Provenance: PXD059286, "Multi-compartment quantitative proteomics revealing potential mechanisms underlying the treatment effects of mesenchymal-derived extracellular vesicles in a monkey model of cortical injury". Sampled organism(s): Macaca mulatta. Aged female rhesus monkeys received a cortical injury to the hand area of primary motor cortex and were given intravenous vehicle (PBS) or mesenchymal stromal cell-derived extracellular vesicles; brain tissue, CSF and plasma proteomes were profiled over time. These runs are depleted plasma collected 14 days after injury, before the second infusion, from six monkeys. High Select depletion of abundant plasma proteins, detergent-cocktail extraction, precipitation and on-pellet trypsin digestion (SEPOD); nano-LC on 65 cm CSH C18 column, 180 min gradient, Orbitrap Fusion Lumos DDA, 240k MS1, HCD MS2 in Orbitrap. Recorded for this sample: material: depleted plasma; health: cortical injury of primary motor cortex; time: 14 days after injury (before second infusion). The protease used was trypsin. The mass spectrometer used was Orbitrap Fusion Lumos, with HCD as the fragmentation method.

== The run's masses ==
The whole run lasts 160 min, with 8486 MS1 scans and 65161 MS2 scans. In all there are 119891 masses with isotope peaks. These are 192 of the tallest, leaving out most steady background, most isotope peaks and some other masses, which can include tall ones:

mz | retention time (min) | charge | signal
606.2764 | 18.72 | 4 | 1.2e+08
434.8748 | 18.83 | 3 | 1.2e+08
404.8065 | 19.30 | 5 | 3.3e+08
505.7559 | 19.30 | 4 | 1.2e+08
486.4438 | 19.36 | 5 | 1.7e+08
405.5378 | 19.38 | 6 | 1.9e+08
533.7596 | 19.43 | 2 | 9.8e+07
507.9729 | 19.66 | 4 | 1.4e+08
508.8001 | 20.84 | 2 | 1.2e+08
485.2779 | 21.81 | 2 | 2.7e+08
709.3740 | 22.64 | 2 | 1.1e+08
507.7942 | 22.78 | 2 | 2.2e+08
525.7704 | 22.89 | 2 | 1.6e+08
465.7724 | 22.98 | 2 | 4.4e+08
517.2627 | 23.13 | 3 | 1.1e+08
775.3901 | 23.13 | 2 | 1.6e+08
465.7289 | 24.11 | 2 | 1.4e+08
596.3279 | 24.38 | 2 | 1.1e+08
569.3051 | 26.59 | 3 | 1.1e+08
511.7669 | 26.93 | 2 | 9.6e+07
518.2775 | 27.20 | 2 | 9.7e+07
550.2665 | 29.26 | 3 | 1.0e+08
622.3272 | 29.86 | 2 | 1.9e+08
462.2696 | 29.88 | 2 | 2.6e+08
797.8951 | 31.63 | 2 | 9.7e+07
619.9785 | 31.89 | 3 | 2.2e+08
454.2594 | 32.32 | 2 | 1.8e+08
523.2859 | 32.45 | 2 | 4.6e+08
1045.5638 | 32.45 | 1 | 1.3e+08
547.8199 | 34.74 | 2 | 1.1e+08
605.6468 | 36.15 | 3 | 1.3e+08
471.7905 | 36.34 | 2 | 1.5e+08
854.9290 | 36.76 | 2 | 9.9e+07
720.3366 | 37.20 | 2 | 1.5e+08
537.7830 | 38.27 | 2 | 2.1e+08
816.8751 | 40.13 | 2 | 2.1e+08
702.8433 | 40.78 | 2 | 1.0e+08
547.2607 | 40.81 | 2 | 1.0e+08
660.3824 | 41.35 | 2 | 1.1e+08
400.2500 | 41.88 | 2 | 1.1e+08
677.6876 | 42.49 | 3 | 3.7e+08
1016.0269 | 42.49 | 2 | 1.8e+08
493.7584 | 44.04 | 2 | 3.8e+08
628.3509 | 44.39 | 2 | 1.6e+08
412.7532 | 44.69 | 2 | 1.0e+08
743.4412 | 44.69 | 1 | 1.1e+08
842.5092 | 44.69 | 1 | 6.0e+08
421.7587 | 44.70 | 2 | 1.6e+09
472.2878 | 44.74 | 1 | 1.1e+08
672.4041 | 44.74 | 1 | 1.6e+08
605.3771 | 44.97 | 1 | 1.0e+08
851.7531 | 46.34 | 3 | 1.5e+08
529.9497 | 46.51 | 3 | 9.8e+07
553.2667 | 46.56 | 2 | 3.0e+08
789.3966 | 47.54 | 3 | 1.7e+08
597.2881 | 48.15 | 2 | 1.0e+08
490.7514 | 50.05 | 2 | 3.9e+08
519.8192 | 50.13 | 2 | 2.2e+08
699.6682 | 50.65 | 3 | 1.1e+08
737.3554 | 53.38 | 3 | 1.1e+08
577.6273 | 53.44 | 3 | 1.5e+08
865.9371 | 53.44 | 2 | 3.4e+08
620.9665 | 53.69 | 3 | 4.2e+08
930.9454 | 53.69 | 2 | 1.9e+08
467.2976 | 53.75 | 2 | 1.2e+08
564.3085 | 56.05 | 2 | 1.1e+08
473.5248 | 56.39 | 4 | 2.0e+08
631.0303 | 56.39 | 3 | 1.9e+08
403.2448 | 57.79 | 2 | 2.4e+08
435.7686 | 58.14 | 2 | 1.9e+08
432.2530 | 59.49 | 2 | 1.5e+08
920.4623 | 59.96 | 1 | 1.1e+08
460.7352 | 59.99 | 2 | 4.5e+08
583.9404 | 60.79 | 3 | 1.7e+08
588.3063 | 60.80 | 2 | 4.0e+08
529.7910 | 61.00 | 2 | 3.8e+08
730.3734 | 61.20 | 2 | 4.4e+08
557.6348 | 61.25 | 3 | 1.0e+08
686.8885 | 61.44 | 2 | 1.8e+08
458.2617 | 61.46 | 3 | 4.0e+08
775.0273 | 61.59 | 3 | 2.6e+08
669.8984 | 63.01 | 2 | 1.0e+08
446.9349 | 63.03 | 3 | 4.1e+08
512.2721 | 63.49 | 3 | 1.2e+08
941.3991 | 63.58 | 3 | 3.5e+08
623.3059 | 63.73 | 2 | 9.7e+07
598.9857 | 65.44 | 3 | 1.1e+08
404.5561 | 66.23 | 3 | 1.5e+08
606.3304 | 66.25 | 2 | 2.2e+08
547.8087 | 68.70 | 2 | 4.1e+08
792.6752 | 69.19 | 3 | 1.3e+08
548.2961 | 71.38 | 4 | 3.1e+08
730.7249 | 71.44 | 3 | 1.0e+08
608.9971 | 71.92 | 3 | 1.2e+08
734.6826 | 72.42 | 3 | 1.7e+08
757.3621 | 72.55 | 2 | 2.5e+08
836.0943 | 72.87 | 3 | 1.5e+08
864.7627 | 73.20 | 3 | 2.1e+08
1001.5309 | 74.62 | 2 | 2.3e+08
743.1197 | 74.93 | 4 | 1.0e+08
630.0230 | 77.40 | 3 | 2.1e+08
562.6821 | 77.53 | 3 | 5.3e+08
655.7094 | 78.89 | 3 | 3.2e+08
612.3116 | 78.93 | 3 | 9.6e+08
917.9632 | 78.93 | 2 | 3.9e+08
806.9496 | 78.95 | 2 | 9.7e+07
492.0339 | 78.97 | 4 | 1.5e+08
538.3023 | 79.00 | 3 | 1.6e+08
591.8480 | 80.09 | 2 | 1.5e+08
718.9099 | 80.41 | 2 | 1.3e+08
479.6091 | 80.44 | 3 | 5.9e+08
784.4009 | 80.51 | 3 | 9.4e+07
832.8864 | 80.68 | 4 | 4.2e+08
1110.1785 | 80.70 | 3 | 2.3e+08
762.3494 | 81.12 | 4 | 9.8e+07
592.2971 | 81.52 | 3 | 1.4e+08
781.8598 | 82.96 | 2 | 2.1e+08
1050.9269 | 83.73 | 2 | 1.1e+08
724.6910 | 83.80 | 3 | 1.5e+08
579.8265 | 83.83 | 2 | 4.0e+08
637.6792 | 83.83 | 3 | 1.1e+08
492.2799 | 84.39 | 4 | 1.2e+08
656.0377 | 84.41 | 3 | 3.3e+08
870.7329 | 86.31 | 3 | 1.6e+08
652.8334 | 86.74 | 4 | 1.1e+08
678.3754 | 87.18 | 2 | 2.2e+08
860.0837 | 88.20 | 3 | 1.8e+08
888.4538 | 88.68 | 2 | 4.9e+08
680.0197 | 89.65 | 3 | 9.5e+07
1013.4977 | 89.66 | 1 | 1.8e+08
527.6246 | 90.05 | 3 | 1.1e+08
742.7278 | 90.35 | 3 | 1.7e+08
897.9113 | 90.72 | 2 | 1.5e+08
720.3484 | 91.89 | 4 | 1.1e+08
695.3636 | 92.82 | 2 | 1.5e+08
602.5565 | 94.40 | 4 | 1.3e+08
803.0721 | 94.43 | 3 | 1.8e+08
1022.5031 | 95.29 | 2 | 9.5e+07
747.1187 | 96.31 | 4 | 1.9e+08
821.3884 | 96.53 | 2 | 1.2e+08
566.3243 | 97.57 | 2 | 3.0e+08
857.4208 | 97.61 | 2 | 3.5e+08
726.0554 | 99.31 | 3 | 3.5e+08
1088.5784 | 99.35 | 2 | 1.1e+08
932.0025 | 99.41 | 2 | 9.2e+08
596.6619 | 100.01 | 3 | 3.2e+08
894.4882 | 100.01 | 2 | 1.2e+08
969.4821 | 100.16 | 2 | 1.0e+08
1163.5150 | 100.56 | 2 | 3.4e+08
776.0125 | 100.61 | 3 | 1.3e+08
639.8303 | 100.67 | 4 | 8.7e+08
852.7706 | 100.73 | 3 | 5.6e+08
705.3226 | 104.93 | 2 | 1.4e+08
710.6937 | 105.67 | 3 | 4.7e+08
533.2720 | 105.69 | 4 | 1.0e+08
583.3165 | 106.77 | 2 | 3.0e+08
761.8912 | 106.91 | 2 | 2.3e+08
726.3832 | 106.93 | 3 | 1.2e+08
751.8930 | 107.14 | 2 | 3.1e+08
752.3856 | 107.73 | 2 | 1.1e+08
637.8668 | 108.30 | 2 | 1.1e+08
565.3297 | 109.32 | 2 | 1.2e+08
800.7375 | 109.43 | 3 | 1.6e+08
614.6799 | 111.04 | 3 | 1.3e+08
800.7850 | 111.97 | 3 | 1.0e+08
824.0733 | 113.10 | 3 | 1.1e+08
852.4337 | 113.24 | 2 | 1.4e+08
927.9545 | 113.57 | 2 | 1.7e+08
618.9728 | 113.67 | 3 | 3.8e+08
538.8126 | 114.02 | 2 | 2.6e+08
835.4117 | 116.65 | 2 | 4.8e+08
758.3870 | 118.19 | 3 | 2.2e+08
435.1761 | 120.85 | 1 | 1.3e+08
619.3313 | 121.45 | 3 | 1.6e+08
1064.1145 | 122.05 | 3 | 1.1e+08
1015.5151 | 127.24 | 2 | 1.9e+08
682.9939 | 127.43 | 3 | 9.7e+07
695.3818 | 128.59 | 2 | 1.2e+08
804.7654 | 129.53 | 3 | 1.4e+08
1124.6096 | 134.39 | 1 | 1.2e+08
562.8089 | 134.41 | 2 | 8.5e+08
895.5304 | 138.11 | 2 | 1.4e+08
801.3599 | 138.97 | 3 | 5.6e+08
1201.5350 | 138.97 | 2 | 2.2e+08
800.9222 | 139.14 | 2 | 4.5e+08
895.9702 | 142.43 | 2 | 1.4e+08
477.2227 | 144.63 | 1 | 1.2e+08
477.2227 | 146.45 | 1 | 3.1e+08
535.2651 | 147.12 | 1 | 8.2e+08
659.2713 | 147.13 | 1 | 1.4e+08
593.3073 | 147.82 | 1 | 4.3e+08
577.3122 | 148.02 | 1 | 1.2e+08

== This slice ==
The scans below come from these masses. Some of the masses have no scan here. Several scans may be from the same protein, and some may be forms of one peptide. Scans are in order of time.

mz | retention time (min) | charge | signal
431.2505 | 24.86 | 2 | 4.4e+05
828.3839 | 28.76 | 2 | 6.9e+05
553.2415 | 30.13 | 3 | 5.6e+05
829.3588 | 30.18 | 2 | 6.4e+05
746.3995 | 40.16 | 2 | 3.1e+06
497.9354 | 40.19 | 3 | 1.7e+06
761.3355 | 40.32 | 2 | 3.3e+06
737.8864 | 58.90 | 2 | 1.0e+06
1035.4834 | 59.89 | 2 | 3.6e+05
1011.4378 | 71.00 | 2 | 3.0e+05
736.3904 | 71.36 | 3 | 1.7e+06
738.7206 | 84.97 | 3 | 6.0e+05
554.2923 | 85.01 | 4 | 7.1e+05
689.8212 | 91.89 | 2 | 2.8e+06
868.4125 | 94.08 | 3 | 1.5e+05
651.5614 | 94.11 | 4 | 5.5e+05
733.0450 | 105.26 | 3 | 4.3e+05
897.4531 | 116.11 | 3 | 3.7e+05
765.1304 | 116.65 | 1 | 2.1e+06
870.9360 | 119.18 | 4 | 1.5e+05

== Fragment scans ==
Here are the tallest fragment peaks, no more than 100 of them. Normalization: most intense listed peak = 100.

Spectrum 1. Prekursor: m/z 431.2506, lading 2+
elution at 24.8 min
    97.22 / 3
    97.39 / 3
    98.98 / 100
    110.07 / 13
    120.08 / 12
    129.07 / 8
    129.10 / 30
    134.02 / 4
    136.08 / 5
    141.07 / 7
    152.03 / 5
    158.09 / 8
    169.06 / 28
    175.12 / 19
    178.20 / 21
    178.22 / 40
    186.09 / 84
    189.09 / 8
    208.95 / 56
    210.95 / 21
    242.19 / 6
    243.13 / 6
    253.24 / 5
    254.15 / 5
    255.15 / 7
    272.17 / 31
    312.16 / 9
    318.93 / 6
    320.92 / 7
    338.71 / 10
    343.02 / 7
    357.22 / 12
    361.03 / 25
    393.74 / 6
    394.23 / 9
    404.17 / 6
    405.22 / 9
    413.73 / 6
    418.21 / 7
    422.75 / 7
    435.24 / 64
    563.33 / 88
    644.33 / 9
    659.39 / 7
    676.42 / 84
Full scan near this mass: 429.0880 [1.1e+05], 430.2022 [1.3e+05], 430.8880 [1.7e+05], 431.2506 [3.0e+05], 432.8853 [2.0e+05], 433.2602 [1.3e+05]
Peak identities: [(175.12, "y1 +R"), (272.17, "y2 +P"), (435.24, "y3 +Y"), (563.33, "y4 +K"), (676.42, "y5 +L"), (338.71, "y5^2"), (186.09, "b2 +GQ"), (255.15, "y2-NH3"), (418.21, "y3-NH3"), (659.39, "y5-NH3"), (394.23, "y6-NH3^2"), (169.06, "b2-NH3"), (158.09, "a2"), (242.19, "internal LK"), (136.08, "imm Y")]
First choice: GQLKYPR
Match probability: 99%
Competing matches: -
Protein: Coagulation factor XIII B chain (F13B, F6XAB8)

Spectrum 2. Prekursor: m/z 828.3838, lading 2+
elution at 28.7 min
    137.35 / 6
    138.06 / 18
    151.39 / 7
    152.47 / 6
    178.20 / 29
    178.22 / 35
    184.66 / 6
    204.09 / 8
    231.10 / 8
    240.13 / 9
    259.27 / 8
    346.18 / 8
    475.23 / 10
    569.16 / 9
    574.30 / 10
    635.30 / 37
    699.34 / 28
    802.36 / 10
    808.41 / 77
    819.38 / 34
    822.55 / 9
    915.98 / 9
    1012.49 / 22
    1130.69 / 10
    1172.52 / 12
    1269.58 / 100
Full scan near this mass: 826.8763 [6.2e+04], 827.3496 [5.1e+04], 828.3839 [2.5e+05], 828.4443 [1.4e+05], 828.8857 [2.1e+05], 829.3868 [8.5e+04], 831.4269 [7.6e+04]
Peak identities: [(346.18, "y3 +NGR"), (475.23, "y4 +E"), (574.30, "y5 +V"), (808.41, "y7 +PH"), (1012.49, "y9 +GF"), (1172.52, "y10 +C(+57.02)"), (1269.58, "y11 +P"), (635.30, "y11^2"), (699.34, "y12^2 +K"), (231.10, "a2"), (819.38, "precursor-H2O^2")]
First choice: EEKPC(+57.02)GFPHVENGR
Match probability: 99%
Competing matches: -
Protein: Coagulation factor XIII B chain (F13B, F6XAB8)

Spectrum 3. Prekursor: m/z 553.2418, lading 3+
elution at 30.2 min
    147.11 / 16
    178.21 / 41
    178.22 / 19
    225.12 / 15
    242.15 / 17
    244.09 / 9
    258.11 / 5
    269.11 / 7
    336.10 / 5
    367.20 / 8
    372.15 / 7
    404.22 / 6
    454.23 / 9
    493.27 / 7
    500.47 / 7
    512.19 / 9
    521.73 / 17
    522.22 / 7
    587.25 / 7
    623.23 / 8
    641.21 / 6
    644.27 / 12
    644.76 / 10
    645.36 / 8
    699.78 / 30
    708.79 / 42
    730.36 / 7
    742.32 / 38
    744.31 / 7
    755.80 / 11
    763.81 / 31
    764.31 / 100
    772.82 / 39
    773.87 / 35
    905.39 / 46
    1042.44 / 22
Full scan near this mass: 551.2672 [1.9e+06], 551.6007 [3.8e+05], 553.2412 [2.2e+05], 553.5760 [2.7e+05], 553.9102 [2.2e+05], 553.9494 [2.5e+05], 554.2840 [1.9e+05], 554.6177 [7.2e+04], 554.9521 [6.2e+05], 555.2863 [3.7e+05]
Peak identities: [(147.11, "y1 +K"), (367.20, "y3 +GY"), (454.23, "y4 +S"), (742.32, "y7 +GC(+57.02)A"), (905.39, "y8 +Y"), (1042.44, "y9 +H"), (521.73, "y9^2"), (587.25, "y10^2 +M"), (644.27, "y11^2 +N"), (708.79, "y12^2 +E"), (772.82, "y13^2 +Q"), (242.15, "b2 +IQ"), (699.78, "y12-H2O^2"), (763.81, "y13-H2O^2"), (764.31, "y13-NH3^2"), (225.12, "b2-NH3"), (244.09, "internal EN"), (258.11, "internal QE"), (269.11, "internal MH"), (372.15, "internal QEN"), (512.19, "internal ENMH")]
First choice: IQENMHYGC(+57.02)ASGYK
Match probability: 99%
Competing matches: -
Protein: Coagulation factor XIII B chain (F13B, F6XAB8)

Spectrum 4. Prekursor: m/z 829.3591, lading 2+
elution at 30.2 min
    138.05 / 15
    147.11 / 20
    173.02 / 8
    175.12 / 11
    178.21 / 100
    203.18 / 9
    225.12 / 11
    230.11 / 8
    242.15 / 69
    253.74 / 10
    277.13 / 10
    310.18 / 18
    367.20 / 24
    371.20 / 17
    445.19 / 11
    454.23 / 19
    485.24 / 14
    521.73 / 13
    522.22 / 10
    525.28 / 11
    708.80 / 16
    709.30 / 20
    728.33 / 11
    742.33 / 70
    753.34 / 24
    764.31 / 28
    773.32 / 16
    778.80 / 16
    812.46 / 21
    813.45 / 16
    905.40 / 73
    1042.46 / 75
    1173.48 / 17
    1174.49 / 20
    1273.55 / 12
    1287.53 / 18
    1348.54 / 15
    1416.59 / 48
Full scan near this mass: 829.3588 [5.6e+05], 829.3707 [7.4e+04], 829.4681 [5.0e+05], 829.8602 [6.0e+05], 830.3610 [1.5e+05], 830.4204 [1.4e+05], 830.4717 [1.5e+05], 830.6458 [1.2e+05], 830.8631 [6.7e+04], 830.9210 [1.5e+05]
The same neutral mass as scan 3, at another charge and at about the same time. Shared peaks include scan 3's y1, y3, y4, y7, y8, y9, y9^2 and y12^2.
Peak identities: [(147.11, "y1 +K"), (310.18, "y2 +Y"), (367.20, "y3 +G"), (454.23, "y4 +S"), (525.28, "y5 +A"), (742.33, "y7 +GC(+57.02)"), (905.40, "y8 +Y"), (1042.46, "y9 +H"), (521.73, "y9^2"), (1173.48, "y10 +M"), (1287.53, "y11 +N"), (1416.59, "y12 +E"), (708.80, "y12^2"), (242.15, "b2 +IQ"), (371.20, "b3 +E"), (485.24, "b4 +N"), (753.34, "b6 +MH"), (1348.54, "b12"), (764.31, "y13-NH3^2"), (225.12, "b2-NH3"), (709.30, "y12^2 isotope"), (1174.49, "y10 isotope")]
First choice: IQENMHYGC(+57.02)ASGYK
Match probability: 99%
Competing matches: -
Protein: Coagulation factor XIII B chain (F13B, F6XAB8)

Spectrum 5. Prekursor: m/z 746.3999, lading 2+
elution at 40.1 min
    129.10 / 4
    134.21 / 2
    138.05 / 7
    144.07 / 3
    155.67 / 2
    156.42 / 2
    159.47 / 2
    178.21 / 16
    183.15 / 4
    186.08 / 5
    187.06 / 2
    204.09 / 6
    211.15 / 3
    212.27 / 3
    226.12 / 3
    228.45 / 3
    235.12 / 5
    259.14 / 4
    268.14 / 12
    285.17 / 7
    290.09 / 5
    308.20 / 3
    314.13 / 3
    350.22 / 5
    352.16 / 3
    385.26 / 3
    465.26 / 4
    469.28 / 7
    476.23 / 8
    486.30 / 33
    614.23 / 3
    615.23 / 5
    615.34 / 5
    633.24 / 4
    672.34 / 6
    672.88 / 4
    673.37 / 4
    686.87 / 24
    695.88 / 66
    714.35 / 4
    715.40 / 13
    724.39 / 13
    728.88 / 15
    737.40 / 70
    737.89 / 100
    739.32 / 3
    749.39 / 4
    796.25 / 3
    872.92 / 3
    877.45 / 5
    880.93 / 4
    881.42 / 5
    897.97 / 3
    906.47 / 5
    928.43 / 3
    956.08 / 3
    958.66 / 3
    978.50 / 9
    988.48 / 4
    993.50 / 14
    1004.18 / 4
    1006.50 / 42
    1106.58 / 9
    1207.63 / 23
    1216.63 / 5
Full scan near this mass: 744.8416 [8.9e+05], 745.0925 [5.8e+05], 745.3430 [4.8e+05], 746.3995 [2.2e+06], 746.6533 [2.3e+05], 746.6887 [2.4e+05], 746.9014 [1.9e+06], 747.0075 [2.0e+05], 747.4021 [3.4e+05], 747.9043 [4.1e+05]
Peak identities: [(486.30, "y4"), (615.34, "y5 +E"), (906.47, "y7 +YQ"), (993.50, "y8 +S"), (1106.58, "y9 +L"), (1207.63, "y10 +T"), (285.17, "b2 +QR"), (749.39, "b6"), (877.45, "b7 +Q"), (1006.50, "b8 +E"), (1216.63, "b10 +PL"), (686.87, "b11^2 +R"), (259.14, "y2-NH3"), (469.28, "y4-NH3"), (673.37, "y11-H2O^2"), (268.14, "b2-NH3"), (988.48, "b8-H2O"), (978.50, "a8"), (737.40, "precursor-H2O^2"), (737.89, "precursor-NH3^2"), (183.15, "internal PL-CO"), (211.15, "internal PL")]
First choice: QRTLSYQEPLRT
Match probability: 99%
Competing matches: -
Protein: Coagulation factor XIII B chain (F13B, F6XAB8)

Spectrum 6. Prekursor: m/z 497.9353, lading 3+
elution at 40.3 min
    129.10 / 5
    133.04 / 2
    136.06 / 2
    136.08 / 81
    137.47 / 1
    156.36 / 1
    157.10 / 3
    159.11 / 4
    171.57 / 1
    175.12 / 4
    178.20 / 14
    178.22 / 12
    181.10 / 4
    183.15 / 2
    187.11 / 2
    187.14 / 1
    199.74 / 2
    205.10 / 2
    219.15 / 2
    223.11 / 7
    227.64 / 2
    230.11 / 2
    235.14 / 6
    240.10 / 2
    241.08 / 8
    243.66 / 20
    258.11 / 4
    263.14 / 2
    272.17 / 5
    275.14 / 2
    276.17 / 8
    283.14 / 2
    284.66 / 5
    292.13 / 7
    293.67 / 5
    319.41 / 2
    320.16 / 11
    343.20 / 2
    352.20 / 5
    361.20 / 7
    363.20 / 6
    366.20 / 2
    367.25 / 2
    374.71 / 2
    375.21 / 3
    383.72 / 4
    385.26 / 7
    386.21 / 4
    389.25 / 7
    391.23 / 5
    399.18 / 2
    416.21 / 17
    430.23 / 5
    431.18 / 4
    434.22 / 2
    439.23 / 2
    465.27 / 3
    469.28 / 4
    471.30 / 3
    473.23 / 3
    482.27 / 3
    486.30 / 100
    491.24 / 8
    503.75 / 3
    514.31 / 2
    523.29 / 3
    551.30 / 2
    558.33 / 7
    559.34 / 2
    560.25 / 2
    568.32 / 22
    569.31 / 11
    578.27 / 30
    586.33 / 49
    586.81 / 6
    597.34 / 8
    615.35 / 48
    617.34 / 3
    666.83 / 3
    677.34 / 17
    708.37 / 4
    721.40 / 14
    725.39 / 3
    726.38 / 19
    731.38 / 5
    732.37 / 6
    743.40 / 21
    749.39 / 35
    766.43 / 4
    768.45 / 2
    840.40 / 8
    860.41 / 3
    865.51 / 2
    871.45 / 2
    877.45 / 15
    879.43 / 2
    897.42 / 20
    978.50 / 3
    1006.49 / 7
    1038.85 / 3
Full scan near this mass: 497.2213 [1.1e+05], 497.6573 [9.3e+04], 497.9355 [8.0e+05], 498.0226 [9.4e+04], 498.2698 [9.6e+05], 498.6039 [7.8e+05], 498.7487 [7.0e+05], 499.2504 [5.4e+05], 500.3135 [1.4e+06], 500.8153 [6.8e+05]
Same neutral mass as scan 5, in a different charge state and at about the same time. Shared peaks include that scan's b6, b7, b8, y4 and y5.
Peak identities: [(276.17, "y2 +RT"), (389.25, "y3 +L"), (486.30, "y4 +P"), (243.66, "y4^2"), (615.35, "y5 +E"), (743.40, "y6 +Q"), (386.21, "b3 +QRT"), (586.33, "b5 +LS"), (293.67, "b5^2"), (749.39, "b6 +Y"), (877.45, "b7 +Q"), (439.23, "b7^2"), (1006.49, "b8 +E"), (503.75, "b8^2"), (469.28, "y4-NH3"), (235.14, "y4-NH3^2"), (597.34, "y5-H2O"), (725.39, "y6-H2O"), (726.38, "y6-NH3"), (363.20, "y6-H2O^2"), (482.27, "b4-NH3"), (568.32, "b5-H2O"), (569.31, "b5-NH3"), (284.66, "b5-H2O^2"), (731.38, "b6-H2O"), (732.37, "b6-NH3"), (366.20, "b6-H2O^2"), (430.23, "b7-H2O^2"), (558.33, "a5"), (721.40, "a6"), (978.50, "a8"), (230.11, "internal QE-CO"), (240.10, "internal QE-H2O"), (258.11, "internal QE"), (292.13, "internal YQ"), (367.25, "internal PLR"), (136.08, "imm Y")]
First choice: QRTLSYQEPLRT
Match probability: 99%
Competing matches: -
Protein: Coagulation factor XIII B chain (F13B, F6XAB8)

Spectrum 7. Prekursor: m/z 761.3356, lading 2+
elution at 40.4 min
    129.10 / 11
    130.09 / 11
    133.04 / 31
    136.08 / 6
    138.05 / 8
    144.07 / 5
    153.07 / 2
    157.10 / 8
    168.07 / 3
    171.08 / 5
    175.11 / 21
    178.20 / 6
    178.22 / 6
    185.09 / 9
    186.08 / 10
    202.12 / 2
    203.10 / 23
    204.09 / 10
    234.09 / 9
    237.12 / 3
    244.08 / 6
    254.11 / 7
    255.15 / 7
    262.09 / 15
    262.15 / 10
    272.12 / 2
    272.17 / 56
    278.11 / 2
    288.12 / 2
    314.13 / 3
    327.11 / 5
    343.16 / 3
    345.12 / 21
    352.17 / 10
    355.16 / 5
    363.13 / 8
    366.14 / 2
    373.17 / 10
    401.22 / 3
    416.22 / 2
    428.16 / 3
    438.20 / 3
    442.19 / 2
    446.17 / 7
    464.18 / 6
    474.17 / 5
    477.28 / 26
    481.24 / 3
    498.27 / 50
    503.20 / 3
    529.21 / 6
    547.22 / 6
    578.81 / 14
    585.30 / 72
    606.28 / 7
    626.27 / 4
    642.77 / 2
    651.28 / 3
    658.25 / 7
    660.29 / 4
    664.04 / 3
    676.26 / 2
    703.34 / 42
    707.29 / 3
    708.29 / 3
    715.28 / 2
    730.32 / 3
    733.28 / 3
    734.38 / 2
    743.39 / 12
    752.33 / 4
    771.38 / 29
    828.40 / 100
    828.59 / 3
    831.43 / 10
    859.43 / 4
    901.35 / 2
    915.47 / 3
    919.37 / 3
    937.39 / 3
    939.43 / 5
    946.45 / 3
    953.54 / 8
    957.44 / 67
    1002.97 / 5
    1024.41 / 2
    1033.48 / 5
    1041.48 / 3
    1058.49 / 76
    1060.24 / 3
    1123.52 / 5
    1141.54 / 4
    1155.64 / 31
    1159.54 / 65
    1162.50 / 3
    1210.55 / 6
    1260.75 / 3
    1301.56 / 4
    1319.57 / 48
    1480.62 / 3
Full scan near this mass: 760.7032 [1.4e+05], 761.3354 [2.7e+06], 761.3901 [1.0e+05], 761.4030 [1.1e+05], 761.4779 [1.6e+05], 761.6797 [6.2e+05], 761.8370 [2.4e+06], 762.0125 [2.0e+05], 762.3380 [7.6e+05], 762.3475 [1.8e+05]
Peak identities: [(272.17, "y2 +PR"), (401.22, "y3 +E"), (498.27, "y4 +P"), (585.30, "y5 +S"), (771.38, "y6 +W"), (828.40, "y7 +G"), (957.44, "y8 +E"), (1058.49, "y9 +T"), (1159.54, "y10 +T"), (1319.57, "y11 +C(+57.02)"), (660.29, "y11^2"), (203.10, "b2 +TT"), (363.13, "b3 +C(+57.02)"), (464.18, "b4 +T"), (1024.41, "b9"), (255.15, "y2-NH3"), (481.24, "y4-NH3"), (939.43, "y8-H2O"), (1301.56, "y11-H2O"), (651.28, "y11-H2O^2"), (185.09, "b2-H2O"), (345.12, "b3-H2O"), (446.17, "b4-H2O"), (547.22, "b5-H2O"), (676.26, "b6-H2O"), (733.28, "b7-H2O"), (919.37, "b8-H2O"), (175.11, "a2"), (752.33, "precursor-H2O^2"), (234.09, "internal TC(+57.02)-CO"), (244.08, "internal TC(+57.02)-H2O"), (262.09, "internal TC(+57.02)"), (288.12, "internal TEG"), (314.13, "internal SPE"), (133.04, "imm C(cam)")]
First choice: TTC(+57.02)TTEGWSPEPR
Match probability: 99%
Competing matches: -
Protein: Coagulation factor XIII B chain (F13B, F6XAB8)
Apparently also in the isolation window: KYTYNYEAESSSGVPGTADSR, 3+, precursor 761.35. Ions: y2 262.15, y6 606.28, y7 703.34, y9 859.43, b13 1480.62

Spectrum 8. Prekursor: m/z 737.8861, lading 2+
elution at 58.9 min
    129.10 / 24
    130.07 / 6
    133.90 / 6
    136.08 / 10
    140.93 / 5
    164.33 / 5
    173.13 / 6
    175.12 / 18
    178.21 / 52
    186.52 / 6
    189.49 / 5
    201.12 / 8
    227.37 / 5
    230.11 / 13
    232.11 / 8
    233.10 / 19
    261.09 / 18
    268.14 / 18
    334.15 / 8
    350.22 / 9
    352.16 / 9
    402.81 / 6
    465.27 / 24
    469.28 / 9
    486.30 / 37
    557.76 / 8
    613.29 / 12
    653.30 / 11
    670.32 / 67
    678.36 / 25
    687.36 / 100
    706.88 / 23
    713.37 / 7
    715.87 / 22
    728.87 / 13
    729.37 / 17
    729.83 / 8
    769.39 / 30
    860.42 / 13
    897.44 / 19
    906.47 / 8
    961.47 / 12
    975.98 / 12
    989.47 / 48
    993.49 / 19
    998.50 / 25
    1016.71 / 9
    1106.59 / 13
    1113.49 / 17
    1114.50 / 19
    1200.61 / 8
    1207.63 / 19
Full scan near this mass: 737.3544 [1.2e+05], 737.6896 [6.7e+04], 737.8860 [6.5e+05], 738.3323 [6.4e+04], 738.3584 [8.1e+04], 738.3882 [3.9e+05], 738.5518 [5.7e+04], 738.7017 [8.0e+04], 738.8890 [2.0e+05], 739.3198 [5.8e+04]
Against scan 6, the neutral mass is about 17.03 Da lighter. The peaks in common include scan 6's y4. Moved by the same mass: scan 6's b7 to 860.42, b8 to 989.47.
Peak identities: [(486.30, "y4"), (906.47, "y7 +YQE"), (993.49, "y8 +S"), (1106.59, "y9 +L"), (1207.63, "y10 +T"), (268.14, "b2 +(-17.03)-QR"), (860.42, "b7"), (989.47, "b8 +E"), (678.36, "b11^2 +PLR"), (469.28, "y4-NH3"), (352.16, "b3-NH3"), (728.87, "precursor-H2O^2"), (729.37, "precursor-NH3^2"), (136.08, "imm Y")]
First choice: (-17.03)-QRTLSYQEPLRT
Match probability: 99%
Competing matches: -
Protein: Coagulation factor XIII B chain (F13B, F6XAB8)

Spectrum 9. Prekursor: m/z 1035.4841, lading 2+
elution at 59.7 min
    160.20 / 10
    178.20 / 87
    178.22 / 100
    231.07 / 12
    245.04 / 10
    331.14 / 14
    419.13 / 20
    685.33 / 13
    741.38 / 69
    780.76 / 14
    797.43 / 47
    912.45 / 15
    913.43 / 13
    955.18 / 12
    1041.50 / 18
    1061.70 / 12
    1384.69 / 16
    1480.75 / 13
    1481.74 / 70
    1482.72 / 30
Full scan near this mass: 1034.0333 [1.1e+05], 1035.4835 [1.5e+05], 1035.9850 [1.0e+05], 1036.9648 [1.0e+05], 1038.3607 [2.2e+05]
Peak identities: [(797.43, "y8"), (912.45, "y9 +N(+0.98)"), (1041.50, "y10 +E"), (1384.69, "y13 +PFV"), (1481.74, "y14 +P"), (741.38, "y14^2"), (331.14, "b3 +VAC(+57.02)"), (419.13, "internal C(+57.02)EE")]
First choice: VAC(+57.02)EEPPFVEN(+0.98)GAANLHSK
Match probability: 90%
Competing matches: -
Protein: Coagulation factor XIII B chain (F13B, F6XAB8)

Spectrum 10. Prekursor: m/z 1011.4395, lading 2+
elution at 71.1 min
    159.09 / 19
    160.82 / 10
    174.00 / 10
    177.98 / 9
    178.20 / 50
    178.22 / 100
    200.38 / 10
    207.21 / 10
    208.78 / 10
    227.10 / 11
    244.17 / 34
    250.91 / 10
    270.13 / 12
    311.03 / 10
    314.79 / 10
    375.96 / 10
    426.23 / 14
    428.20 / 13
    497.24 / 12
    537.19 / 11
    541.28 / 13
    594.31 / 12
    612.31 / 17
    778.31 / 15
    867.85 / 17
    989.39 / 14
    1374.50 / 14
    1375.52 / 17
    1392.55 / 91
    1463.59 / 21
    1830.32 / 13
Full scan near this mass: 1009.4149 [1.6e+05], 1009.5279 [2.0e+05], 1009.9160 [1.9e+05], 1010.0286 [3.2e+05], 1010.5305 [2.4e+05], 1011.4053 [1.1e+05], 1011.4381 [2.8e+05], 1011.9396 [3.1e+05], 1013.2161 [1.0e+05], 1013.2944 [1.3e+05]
Peak identities: [(778.31, "y6"), (1392.55, "y11"), (1463.59, "y12 +A"), (989.39, "y8-NH3"), (1375.52, "y11-NH3"), (428.20, "b4-H2O"), (541.28, "b5-H2O"), (612.31, "b6-H2O"), (159.09, "imm W")]
First choice: GTWTLAPEC(+57.02)VENNENC(+57.02)K
Match probability: 60%
Competing matches: -
Protein: Coagulation factor XIII B chain (F13B, F6XAB8), if the peptide is right

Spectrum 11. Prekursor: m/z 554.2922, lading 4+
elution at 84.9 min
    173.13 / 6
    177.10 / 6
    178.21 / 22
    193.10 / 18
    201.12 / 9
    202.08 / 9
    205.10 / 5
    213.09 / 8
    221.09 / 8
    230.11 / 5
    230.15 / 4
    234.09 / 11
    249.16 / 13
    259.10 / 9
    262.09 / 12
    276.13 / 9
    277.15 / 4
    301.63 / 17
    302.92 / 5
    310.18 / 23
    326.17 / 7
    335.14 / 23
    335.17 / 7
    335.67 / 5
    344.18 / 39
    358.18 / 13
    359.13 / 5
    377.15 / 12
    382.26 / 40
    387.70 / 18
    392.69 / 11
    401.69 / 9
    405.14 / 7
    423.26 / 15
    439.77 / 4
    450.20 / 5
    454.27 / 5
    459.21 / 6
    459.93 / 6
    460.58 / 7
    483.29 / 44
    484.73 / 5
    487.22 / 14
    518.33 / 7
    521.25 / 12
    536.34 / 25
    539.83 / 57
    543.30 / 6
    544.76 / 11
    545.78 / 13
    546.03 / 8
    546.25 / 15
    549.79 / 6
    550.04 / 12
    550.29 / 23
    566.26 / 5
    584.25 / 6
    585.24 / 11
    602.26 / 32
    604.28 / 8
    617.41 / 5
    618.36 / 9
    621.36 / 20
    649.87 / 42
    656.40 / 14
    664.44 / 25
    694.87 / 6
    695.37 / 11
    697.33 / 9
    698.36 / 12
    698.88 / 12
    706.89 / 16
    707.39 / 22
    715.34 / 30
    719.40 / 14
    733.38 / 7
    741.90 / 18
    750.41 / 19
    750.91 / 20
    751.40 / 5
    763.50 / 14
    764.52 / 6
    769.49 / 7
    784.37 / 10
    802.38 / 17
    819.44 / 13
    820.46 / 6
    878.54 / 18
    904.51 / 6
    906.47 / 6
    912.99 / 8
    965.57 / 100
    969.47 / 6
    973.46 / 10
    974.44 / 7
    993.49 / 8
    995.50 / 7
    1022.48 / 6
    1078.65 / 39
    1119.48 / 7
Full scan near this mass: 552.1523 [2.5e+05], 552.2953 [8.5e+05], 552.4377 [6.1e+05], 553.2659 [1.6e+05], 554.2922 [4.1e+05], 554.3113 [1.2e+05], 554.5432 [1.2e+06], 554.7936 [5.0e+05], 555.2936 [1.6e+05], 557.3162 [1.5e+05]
Peak identities: [(310.18, "y2 +YK"), (423.26, "y3 +L"), (536.34, "y4 +L"), (664.44, "y5 +K"), (763.50, "y6 +V"), (382.26, "y6^2"), (878.54, "y7 +D"), (439.77, "y7^2"), (965.57, "y8 +S"), (483.29, "y8^2"), (1078.65, "y9 +I"), (539.83, "y9^2"), (621.36, "y10^2 +Y"), (649.87, "y11^2 +G"), (706.89, "y12^2 +N"), (750.41, "y13^2 +S"), (912.99, "y16^2 +PDL"), (262.09, "b2 +C(+57.02)T"), (602.26, "b5 +KPD"), (301.63, "b5^2"), (715.34, "b6 +L"), (358.18, "b6^2"), (802.38, "b7 +S"), (401.69, "b7^2"), (518.33, "y4-H2O"), (741.90, "y13-NH3^2"), (584.25, "b5-H2O"), (585.24, "b5-NH3"), (697.33, "b6-H2O"), (784.37, "b7-H2O"), (392.69, "b7-H2O^2"), (450.20, "b8-NH3^2"), (1119.48, "b10-NH3"), (234.09, "a2"), (549.79, "precursor-H2O^4"), (550.04, "precursor-NH3^4"), (173.13, "internal LS-CO"), (193.10, "internal GY-CO"), (201.12, "internal LS"), (202.08, "internal SN"), (213.09, "internal PD"), (221.09, "internal GY"), (230.15, "internal TK"), (259.10, "internal SNG"), (326.17, "internal PDL"), (335.14, "internal NGY"), (454.27, "internal KPDL"), (550.29, "precursor-NH3^4 isotope"), (707.39, "y12^2 isotope"), (750.91, "y13^2 isotope")]
First choice: C(+57.02)TKPDLSNGYISDVKLLYK
Match probability: 99%
Competing matches: -
Protein: Coagulation factor XIII B chain (F13B, F6XAB8)

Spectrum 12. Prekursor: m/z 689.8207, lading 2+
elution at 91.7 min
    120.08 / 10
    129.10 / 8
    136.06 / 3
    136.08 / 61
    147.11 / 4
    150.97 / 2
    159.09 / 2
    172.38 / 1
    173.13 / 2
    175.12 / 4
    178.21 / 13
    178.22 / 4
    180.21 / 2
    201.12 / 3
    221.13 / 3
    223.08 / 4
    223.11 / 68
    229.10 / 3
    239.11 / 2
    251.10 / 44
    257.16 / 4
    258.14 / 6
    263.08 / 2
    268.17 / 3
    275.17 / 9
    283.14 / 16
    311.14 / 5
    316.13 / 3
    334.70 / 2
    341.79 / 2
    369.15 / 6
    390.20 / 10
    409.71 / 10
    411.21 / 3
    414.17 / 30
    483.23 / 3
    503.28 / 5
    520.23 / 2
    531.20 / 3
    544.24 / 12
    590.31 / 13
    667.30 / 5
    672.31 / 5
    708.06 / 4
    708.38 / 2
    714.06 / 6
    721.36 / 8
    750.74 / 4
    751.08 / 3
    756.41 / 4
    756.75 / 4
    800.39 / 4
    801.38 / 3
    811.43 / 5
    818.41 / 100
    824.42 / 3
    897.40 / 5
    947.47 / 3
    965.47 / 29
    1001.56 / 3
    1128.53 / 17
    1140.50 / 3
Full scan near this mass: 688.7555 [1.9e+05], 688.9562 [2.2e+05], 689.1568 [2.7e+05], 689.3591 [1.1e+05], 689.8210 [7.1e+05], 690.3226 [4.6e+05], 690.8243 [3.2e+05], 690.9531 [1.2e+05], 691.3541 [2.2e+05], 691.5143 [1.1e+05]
Peak identities: [(147.11, "y1 +K"), (275.17, "y2 +Q"), (390.20, "y3 +D"), (503.28, "y4 +I"), (590.31, "y5 +S"), (721.36, "y6 +M"), (818.41, "y7 +P"), (409.71, "y7^2"), (965.47, "y8 +F"), (1128.53, "y9 +Y"), (251.10, "b2 +SY"), (414.17, "b3 +Y"), (129.10, "y1-H2O"), (257.16, "y2-H2O"), (258.14, "y2-NH3"), (801.38, "y7-NH3"), (947.47, "y8-H2O"), (223.11, "a2"), (173.13, "internal SI-CO"), (201.12, "internal SI"), (229.10, "internal PM"), (283.14, "internal YF-CO"), (311.14, "internal YF"), (316.13, "internal PMS"), (544.24, "internal PMSID"), (120.08, "imm F"), (136.08, "imm Y")]
First choice: SYYFPMSIDQK
Match probability: 99%
Competing matches: -
Protein: Coagulation factor XIII B chain (F13B, F6XAB8)

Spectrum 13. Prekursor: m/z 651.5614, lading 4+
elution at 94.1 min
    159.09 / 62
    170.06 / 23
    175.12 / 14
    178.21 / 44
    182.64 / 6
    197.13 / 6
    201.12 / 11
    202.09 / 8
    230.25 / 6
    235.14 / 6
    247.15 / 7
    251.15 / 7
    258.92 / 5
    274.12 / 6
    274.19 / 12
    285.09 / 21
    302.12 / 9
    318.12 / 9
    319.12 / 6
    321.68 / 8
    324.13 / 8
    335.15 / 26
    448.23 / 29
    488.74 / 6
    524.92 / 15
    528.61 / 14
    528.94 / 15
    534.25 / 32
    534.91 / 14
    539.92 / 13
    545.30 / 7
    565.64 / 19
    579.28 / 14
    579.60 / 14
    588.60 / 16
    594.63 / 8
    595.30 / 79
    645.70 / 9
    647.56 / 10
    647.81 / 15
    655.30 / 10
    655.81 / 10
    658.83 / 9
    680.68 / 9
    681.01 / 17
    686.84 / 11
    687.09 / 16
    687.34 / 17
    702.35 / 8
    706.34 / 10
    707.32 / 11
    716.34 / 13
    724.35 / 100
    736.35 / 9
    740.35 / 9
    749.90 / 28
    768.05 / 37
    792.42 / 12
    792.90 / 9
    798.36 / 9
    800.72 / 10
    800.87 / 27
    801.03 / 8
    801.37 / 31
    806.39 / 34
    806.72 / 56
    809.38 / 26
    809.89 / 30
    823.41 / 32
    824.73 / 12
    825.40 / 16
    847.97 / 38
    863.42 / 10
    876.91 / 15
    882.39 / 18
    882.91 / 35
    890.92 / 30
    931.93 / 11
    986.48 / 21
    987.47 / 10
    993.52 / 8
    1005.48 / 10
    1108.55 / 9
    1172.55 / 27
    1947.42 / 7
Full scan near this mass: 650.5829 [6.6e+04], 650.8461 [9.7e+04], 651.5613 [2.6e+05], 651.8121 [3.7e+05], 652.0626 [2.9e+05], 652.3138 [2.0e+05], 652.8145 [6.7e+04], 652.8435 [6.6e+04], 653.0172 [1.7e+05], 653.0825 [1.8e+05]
Peak identities: [(175.12, "y1 +R"), (335.15, "y2 +C(+57.02)"), (448.23, "y3 +I"), (595.30, "y4 +F"), (724.35, "y5 +E"), (823.41, "y6 +V"), (986.48, "y7 +Y"), (1172.55, "y9 +GE"), (655.30, "y10^2 +H"), (680.68, "y16^3"), (768.05, "y18^3 +FD"), (806.39, "y19^3 +D"), (302.12, "b2 +WD"), (716.34, "b11^2"), (809.38, "b13^2 +GE"), (539.92, "b13^3"), (890.92, "b14^2 +Y"), (318.12, "y2-NH3"), (706.34, "y5-H2O"), (707.32, "y5-NH3"), (736.35, "b12-NH3^2"), (800.87, "b13-NH3^2"), (882.39, "b14-NH3^2"), (931.93, "b15-NH3^2"), (274.12, "a2"), (251.15, "internal HI"), (324.13, "internal HGE"), (159.09, "imm W"), (801.37, "b13-NH3^2 isotope"), (806.72, "y19^3 isotope"), (809.89, "b13^2 isotope")]
First choice: WDFDNRPHILHGEYVEFIC(+57.02)R
Match probability: 99%
Competing matches: -
Protein: Coagulation factor XIII B chain (F13B, F6XAB8)

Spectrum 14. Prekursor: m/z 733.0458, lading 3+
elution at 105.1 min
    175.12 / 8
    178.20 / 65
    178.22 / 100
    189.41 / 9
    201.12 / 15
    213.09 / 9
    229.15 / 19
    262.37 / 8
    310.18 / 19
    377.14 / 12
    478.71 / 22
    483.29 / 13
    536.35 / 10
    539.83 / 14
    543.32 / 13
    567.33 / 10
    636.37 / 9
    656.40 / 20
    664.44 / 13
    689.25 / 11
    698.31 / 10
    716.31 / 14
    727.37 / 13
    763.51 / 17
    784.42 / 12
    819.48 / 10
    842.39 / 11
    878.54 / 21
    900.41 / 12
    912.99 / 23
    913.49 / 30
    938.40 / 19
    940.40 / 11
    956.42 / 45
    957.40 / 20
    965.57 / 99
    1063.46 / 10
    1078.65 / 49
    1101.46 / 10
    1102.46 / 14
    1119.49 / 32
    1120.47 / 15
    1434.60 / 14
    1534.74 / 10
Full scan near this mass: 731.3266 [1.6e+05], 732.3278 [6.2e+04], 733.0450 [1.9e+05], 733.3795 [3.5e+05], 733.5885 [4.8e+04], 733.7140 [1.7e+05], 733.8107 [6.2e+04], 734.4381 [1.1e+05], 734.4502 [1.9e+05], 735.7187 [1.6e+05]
Compared with scan 11, the neutral mass is about 17.02 Da lighter. Recurring here: that scan's y5, y6, y7, y8, y8^2, y9, y9^2 and y16^2. Moved by the same mass: scan 11's b6 to 698.31.
Peak identities: [(310.18, "y2 +YK"), (536.35, "y4 +LL"), (664.44, "y5 +K"), (763.51, "y6 +V"), (878.54, "y7 +D"), (965.57, "y8 +S"), (483.29, "y8^2"), (1078.65, "y9 +I"), (539.83, "y9^2"), (912.99, "y16^2"), (698.31, "b6"), (956.42, "b9 +SNG"), (478.71, "b9^2"), (1119.49, "b10 +Y"), (938.40, "b9-H2O"), (1101.46, "b10-H2O"), (1102.46, "b10-NH3"), (727.37, "precursor-NH3^3"), (201.12, "internal LS"), (213.09, "internal PD")]
First choice: C(+39.99)TKPDLSNGYISDVKLLYK
Match probability: 70%
Competing matches: -
Protein: Coagulation factor XIII B chain (F13B, F6XAB8), if the peptide is right

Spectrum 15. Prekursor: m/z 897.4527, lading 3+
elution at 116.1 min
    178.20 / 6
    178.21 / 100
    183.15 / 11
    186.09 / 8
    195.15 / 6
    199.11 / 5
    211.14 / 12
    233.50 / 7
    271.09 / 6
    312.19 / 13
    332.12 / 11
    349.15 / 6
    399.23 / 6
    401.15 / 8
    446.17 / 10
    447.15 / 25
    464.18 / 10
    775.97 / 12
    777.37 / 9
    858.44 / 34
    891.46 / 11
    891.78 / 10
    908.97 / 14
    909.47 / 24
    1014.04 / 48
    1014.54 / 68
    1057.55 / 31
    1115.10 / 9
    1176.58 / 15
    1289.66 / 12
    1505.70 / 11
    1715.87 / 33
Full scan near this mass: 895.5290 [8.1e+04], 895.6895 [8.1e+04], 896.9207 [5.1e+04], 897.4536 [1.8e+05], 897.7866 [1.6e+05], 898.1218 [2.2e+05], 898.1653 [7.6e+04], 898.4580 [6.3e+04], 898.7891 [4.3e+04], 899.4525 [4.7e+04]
Peak identities: [(1176.58, "y10"), (1289.66, "y11 +L"), (1715.87, "y15"), (858.44, "y15^2"), (908.97, "y16^2 +T"), (1014.04, "y18^2 +PL"), (1057.55, "y19^2 +S"), (186.09, "b2 +QG"), (349.15, "b3 +Y"), (464.18, "b4 +D"), (332.12, "b3-NH3"), (446.17, "b4-H2O"), (447.15, "b4-NH3"), (891.46, "precursor-H2O^3"), (891.78, "precursor-NH3^3"), (183.15, "internal PL-CO"), (199.11, "internal TP"), (211.14, "internal PL"), (909.47, "y16^2 isotope"), (1014.54, "y18^2 isotope")]
First choice: QGYDLSPLTPLSELSVQC(+57.02)NRGEVK
Match probability: 90%
Competing matches: -
Protein: Coagulation factor XIII B chain (F13B, F6XAB8)

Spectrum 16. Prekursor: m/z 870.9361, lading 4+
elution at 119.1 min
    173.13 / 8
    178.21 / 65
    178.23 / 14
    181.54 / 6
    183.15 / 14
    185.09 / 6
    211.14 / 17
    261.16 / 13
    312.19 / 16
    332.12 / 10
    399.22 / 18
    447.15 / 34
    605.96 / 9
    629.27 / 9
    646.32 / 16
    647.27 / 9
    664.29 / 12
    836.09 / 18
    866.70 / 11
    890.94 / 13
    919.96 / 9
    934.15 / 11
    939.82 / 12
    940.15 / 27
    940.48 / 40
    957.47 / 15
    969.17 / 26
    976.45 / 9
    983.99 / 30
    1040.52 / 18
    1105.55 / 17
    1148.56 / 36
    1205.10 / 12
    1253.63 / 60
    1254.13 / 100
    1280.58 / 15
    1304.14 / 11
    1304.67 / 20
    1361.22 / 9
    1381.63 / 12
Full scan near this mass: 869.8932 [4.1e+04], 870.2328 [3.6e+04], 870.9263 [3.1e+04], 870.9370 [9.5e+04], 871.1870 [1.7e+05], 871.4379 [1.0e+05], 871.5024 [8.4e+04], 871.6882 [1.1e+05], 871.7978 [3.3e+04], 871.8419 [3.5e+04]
Peak identities: [(646.32, "y5"), (890.94, "y14^2"), (940.48, "y15^2 +V"), (983.99, "y16^2 +S"), (1040.52, "y17^2 +L"), (1148.56, "y19^2 +SE"), (1205.10, "y20^2 +L"), (1253.63, "y21^2 +P"), (836.09, "y21^3"), (1304.14, "y22^2 +T"), (939.82, "y24^3 +PL"), (664.29, "b6"), (332.12, "b3-NH3"), (447.15, "b4-NH3"), (647.27, "b6-NH3"), (957.47, "b9-H2O"), (866.70, "precursor-NH3^4"), (183.15, "internal PL-CO"), (185.09, "internal SP"), (211.14, "internal PL"), (312.19, "internal PLT"), (399.22, "internal SPLT"), (940.15, "y24^3 isotope"), (1254.13, "y21^2 isotope")]
First choice: QGYDLSPLTPLSELSVQC(+57.02)NRGEVKYPLC(+57.02)TR
Match probability: 90%
Competing matches: -
Protein: Coagulation factor XIII B chain (F13B, F6XAB8)

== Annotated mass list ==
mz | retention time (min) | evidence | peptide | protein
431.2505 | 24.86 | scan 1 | GQLKYPR | F13B
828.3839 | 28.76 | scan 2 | EEKPC(+57.02)GFPHVENGR | F13B
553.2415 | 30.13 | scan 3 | IQENMHYGC(+57.02)ASGYK | F13B
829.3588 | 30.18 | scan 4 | IQENMHYGC(+57.02)ASGYK | F13B
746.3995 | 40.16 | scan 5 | QRTLSYQEPLRT | F13B
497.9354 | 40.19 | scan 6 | QRTLSYQEPLRT | F13B
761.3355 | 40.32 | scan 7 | TTC(+57.02)TTEGWSPEPR | F13B
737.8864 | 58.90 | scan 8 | (-17.03)-QRTLSYQEPLRT | F13B
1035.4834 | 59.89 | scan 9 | VAC(+57.02)EEPPFVEN(+0.98)GAANLHSK | F13B
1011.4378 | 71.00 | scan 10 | GTWTLAPEC(+57.02)VENNENC(+57.02)K (uncertain) | F13B, if the peptide is right
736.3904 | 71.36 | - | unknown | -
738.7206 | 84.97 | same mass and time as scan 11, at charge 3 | C(+57.02)TKPDLSNGYISDVKLLYK | F13B
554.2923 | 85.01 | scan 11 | C(+57.02)TKPDLSNGYISDVKLLYK | F13B
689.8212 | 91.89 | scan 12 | SYYFPMSIDQK | F13B
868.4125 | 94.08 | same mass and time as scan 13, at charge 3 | WDFDNRPHILHGEYVEFIC(+57.02)R | F13B
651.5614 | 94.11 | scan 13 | WDFDNRPHILHGEYVEFIC(+57.02)R | F13B
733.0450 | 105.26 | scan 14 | C(+39.99)TKPDLSNGYISDVKLLYK (uncertain) | F13B, if the peptide is right
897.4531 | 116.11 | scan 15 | QGYDLSPLTPLSELSVQC(+57.02)NRGEVK | F13B
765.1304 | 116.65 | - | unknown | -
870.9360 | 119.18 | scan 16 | QGYDLSPLTPLSELSVQC(+57.02)NRGEVKYPLC(+57.02)TR | F13B

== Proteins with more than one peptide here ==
- Scans 1, 2, 3, 4, 5, 6, 7, 8, 9, 11, 12, 13, 15 and 16: 11 peptides of Coagulation factor XIII B chain (F13B, F6XAB8). These scans cover residues 21-34, 44-54, 74-86, 91-123, 334-352, 488-517, 598-617, 639-645 and 650-661 of its 661 residues. Scans 10 and 14 may belong here too.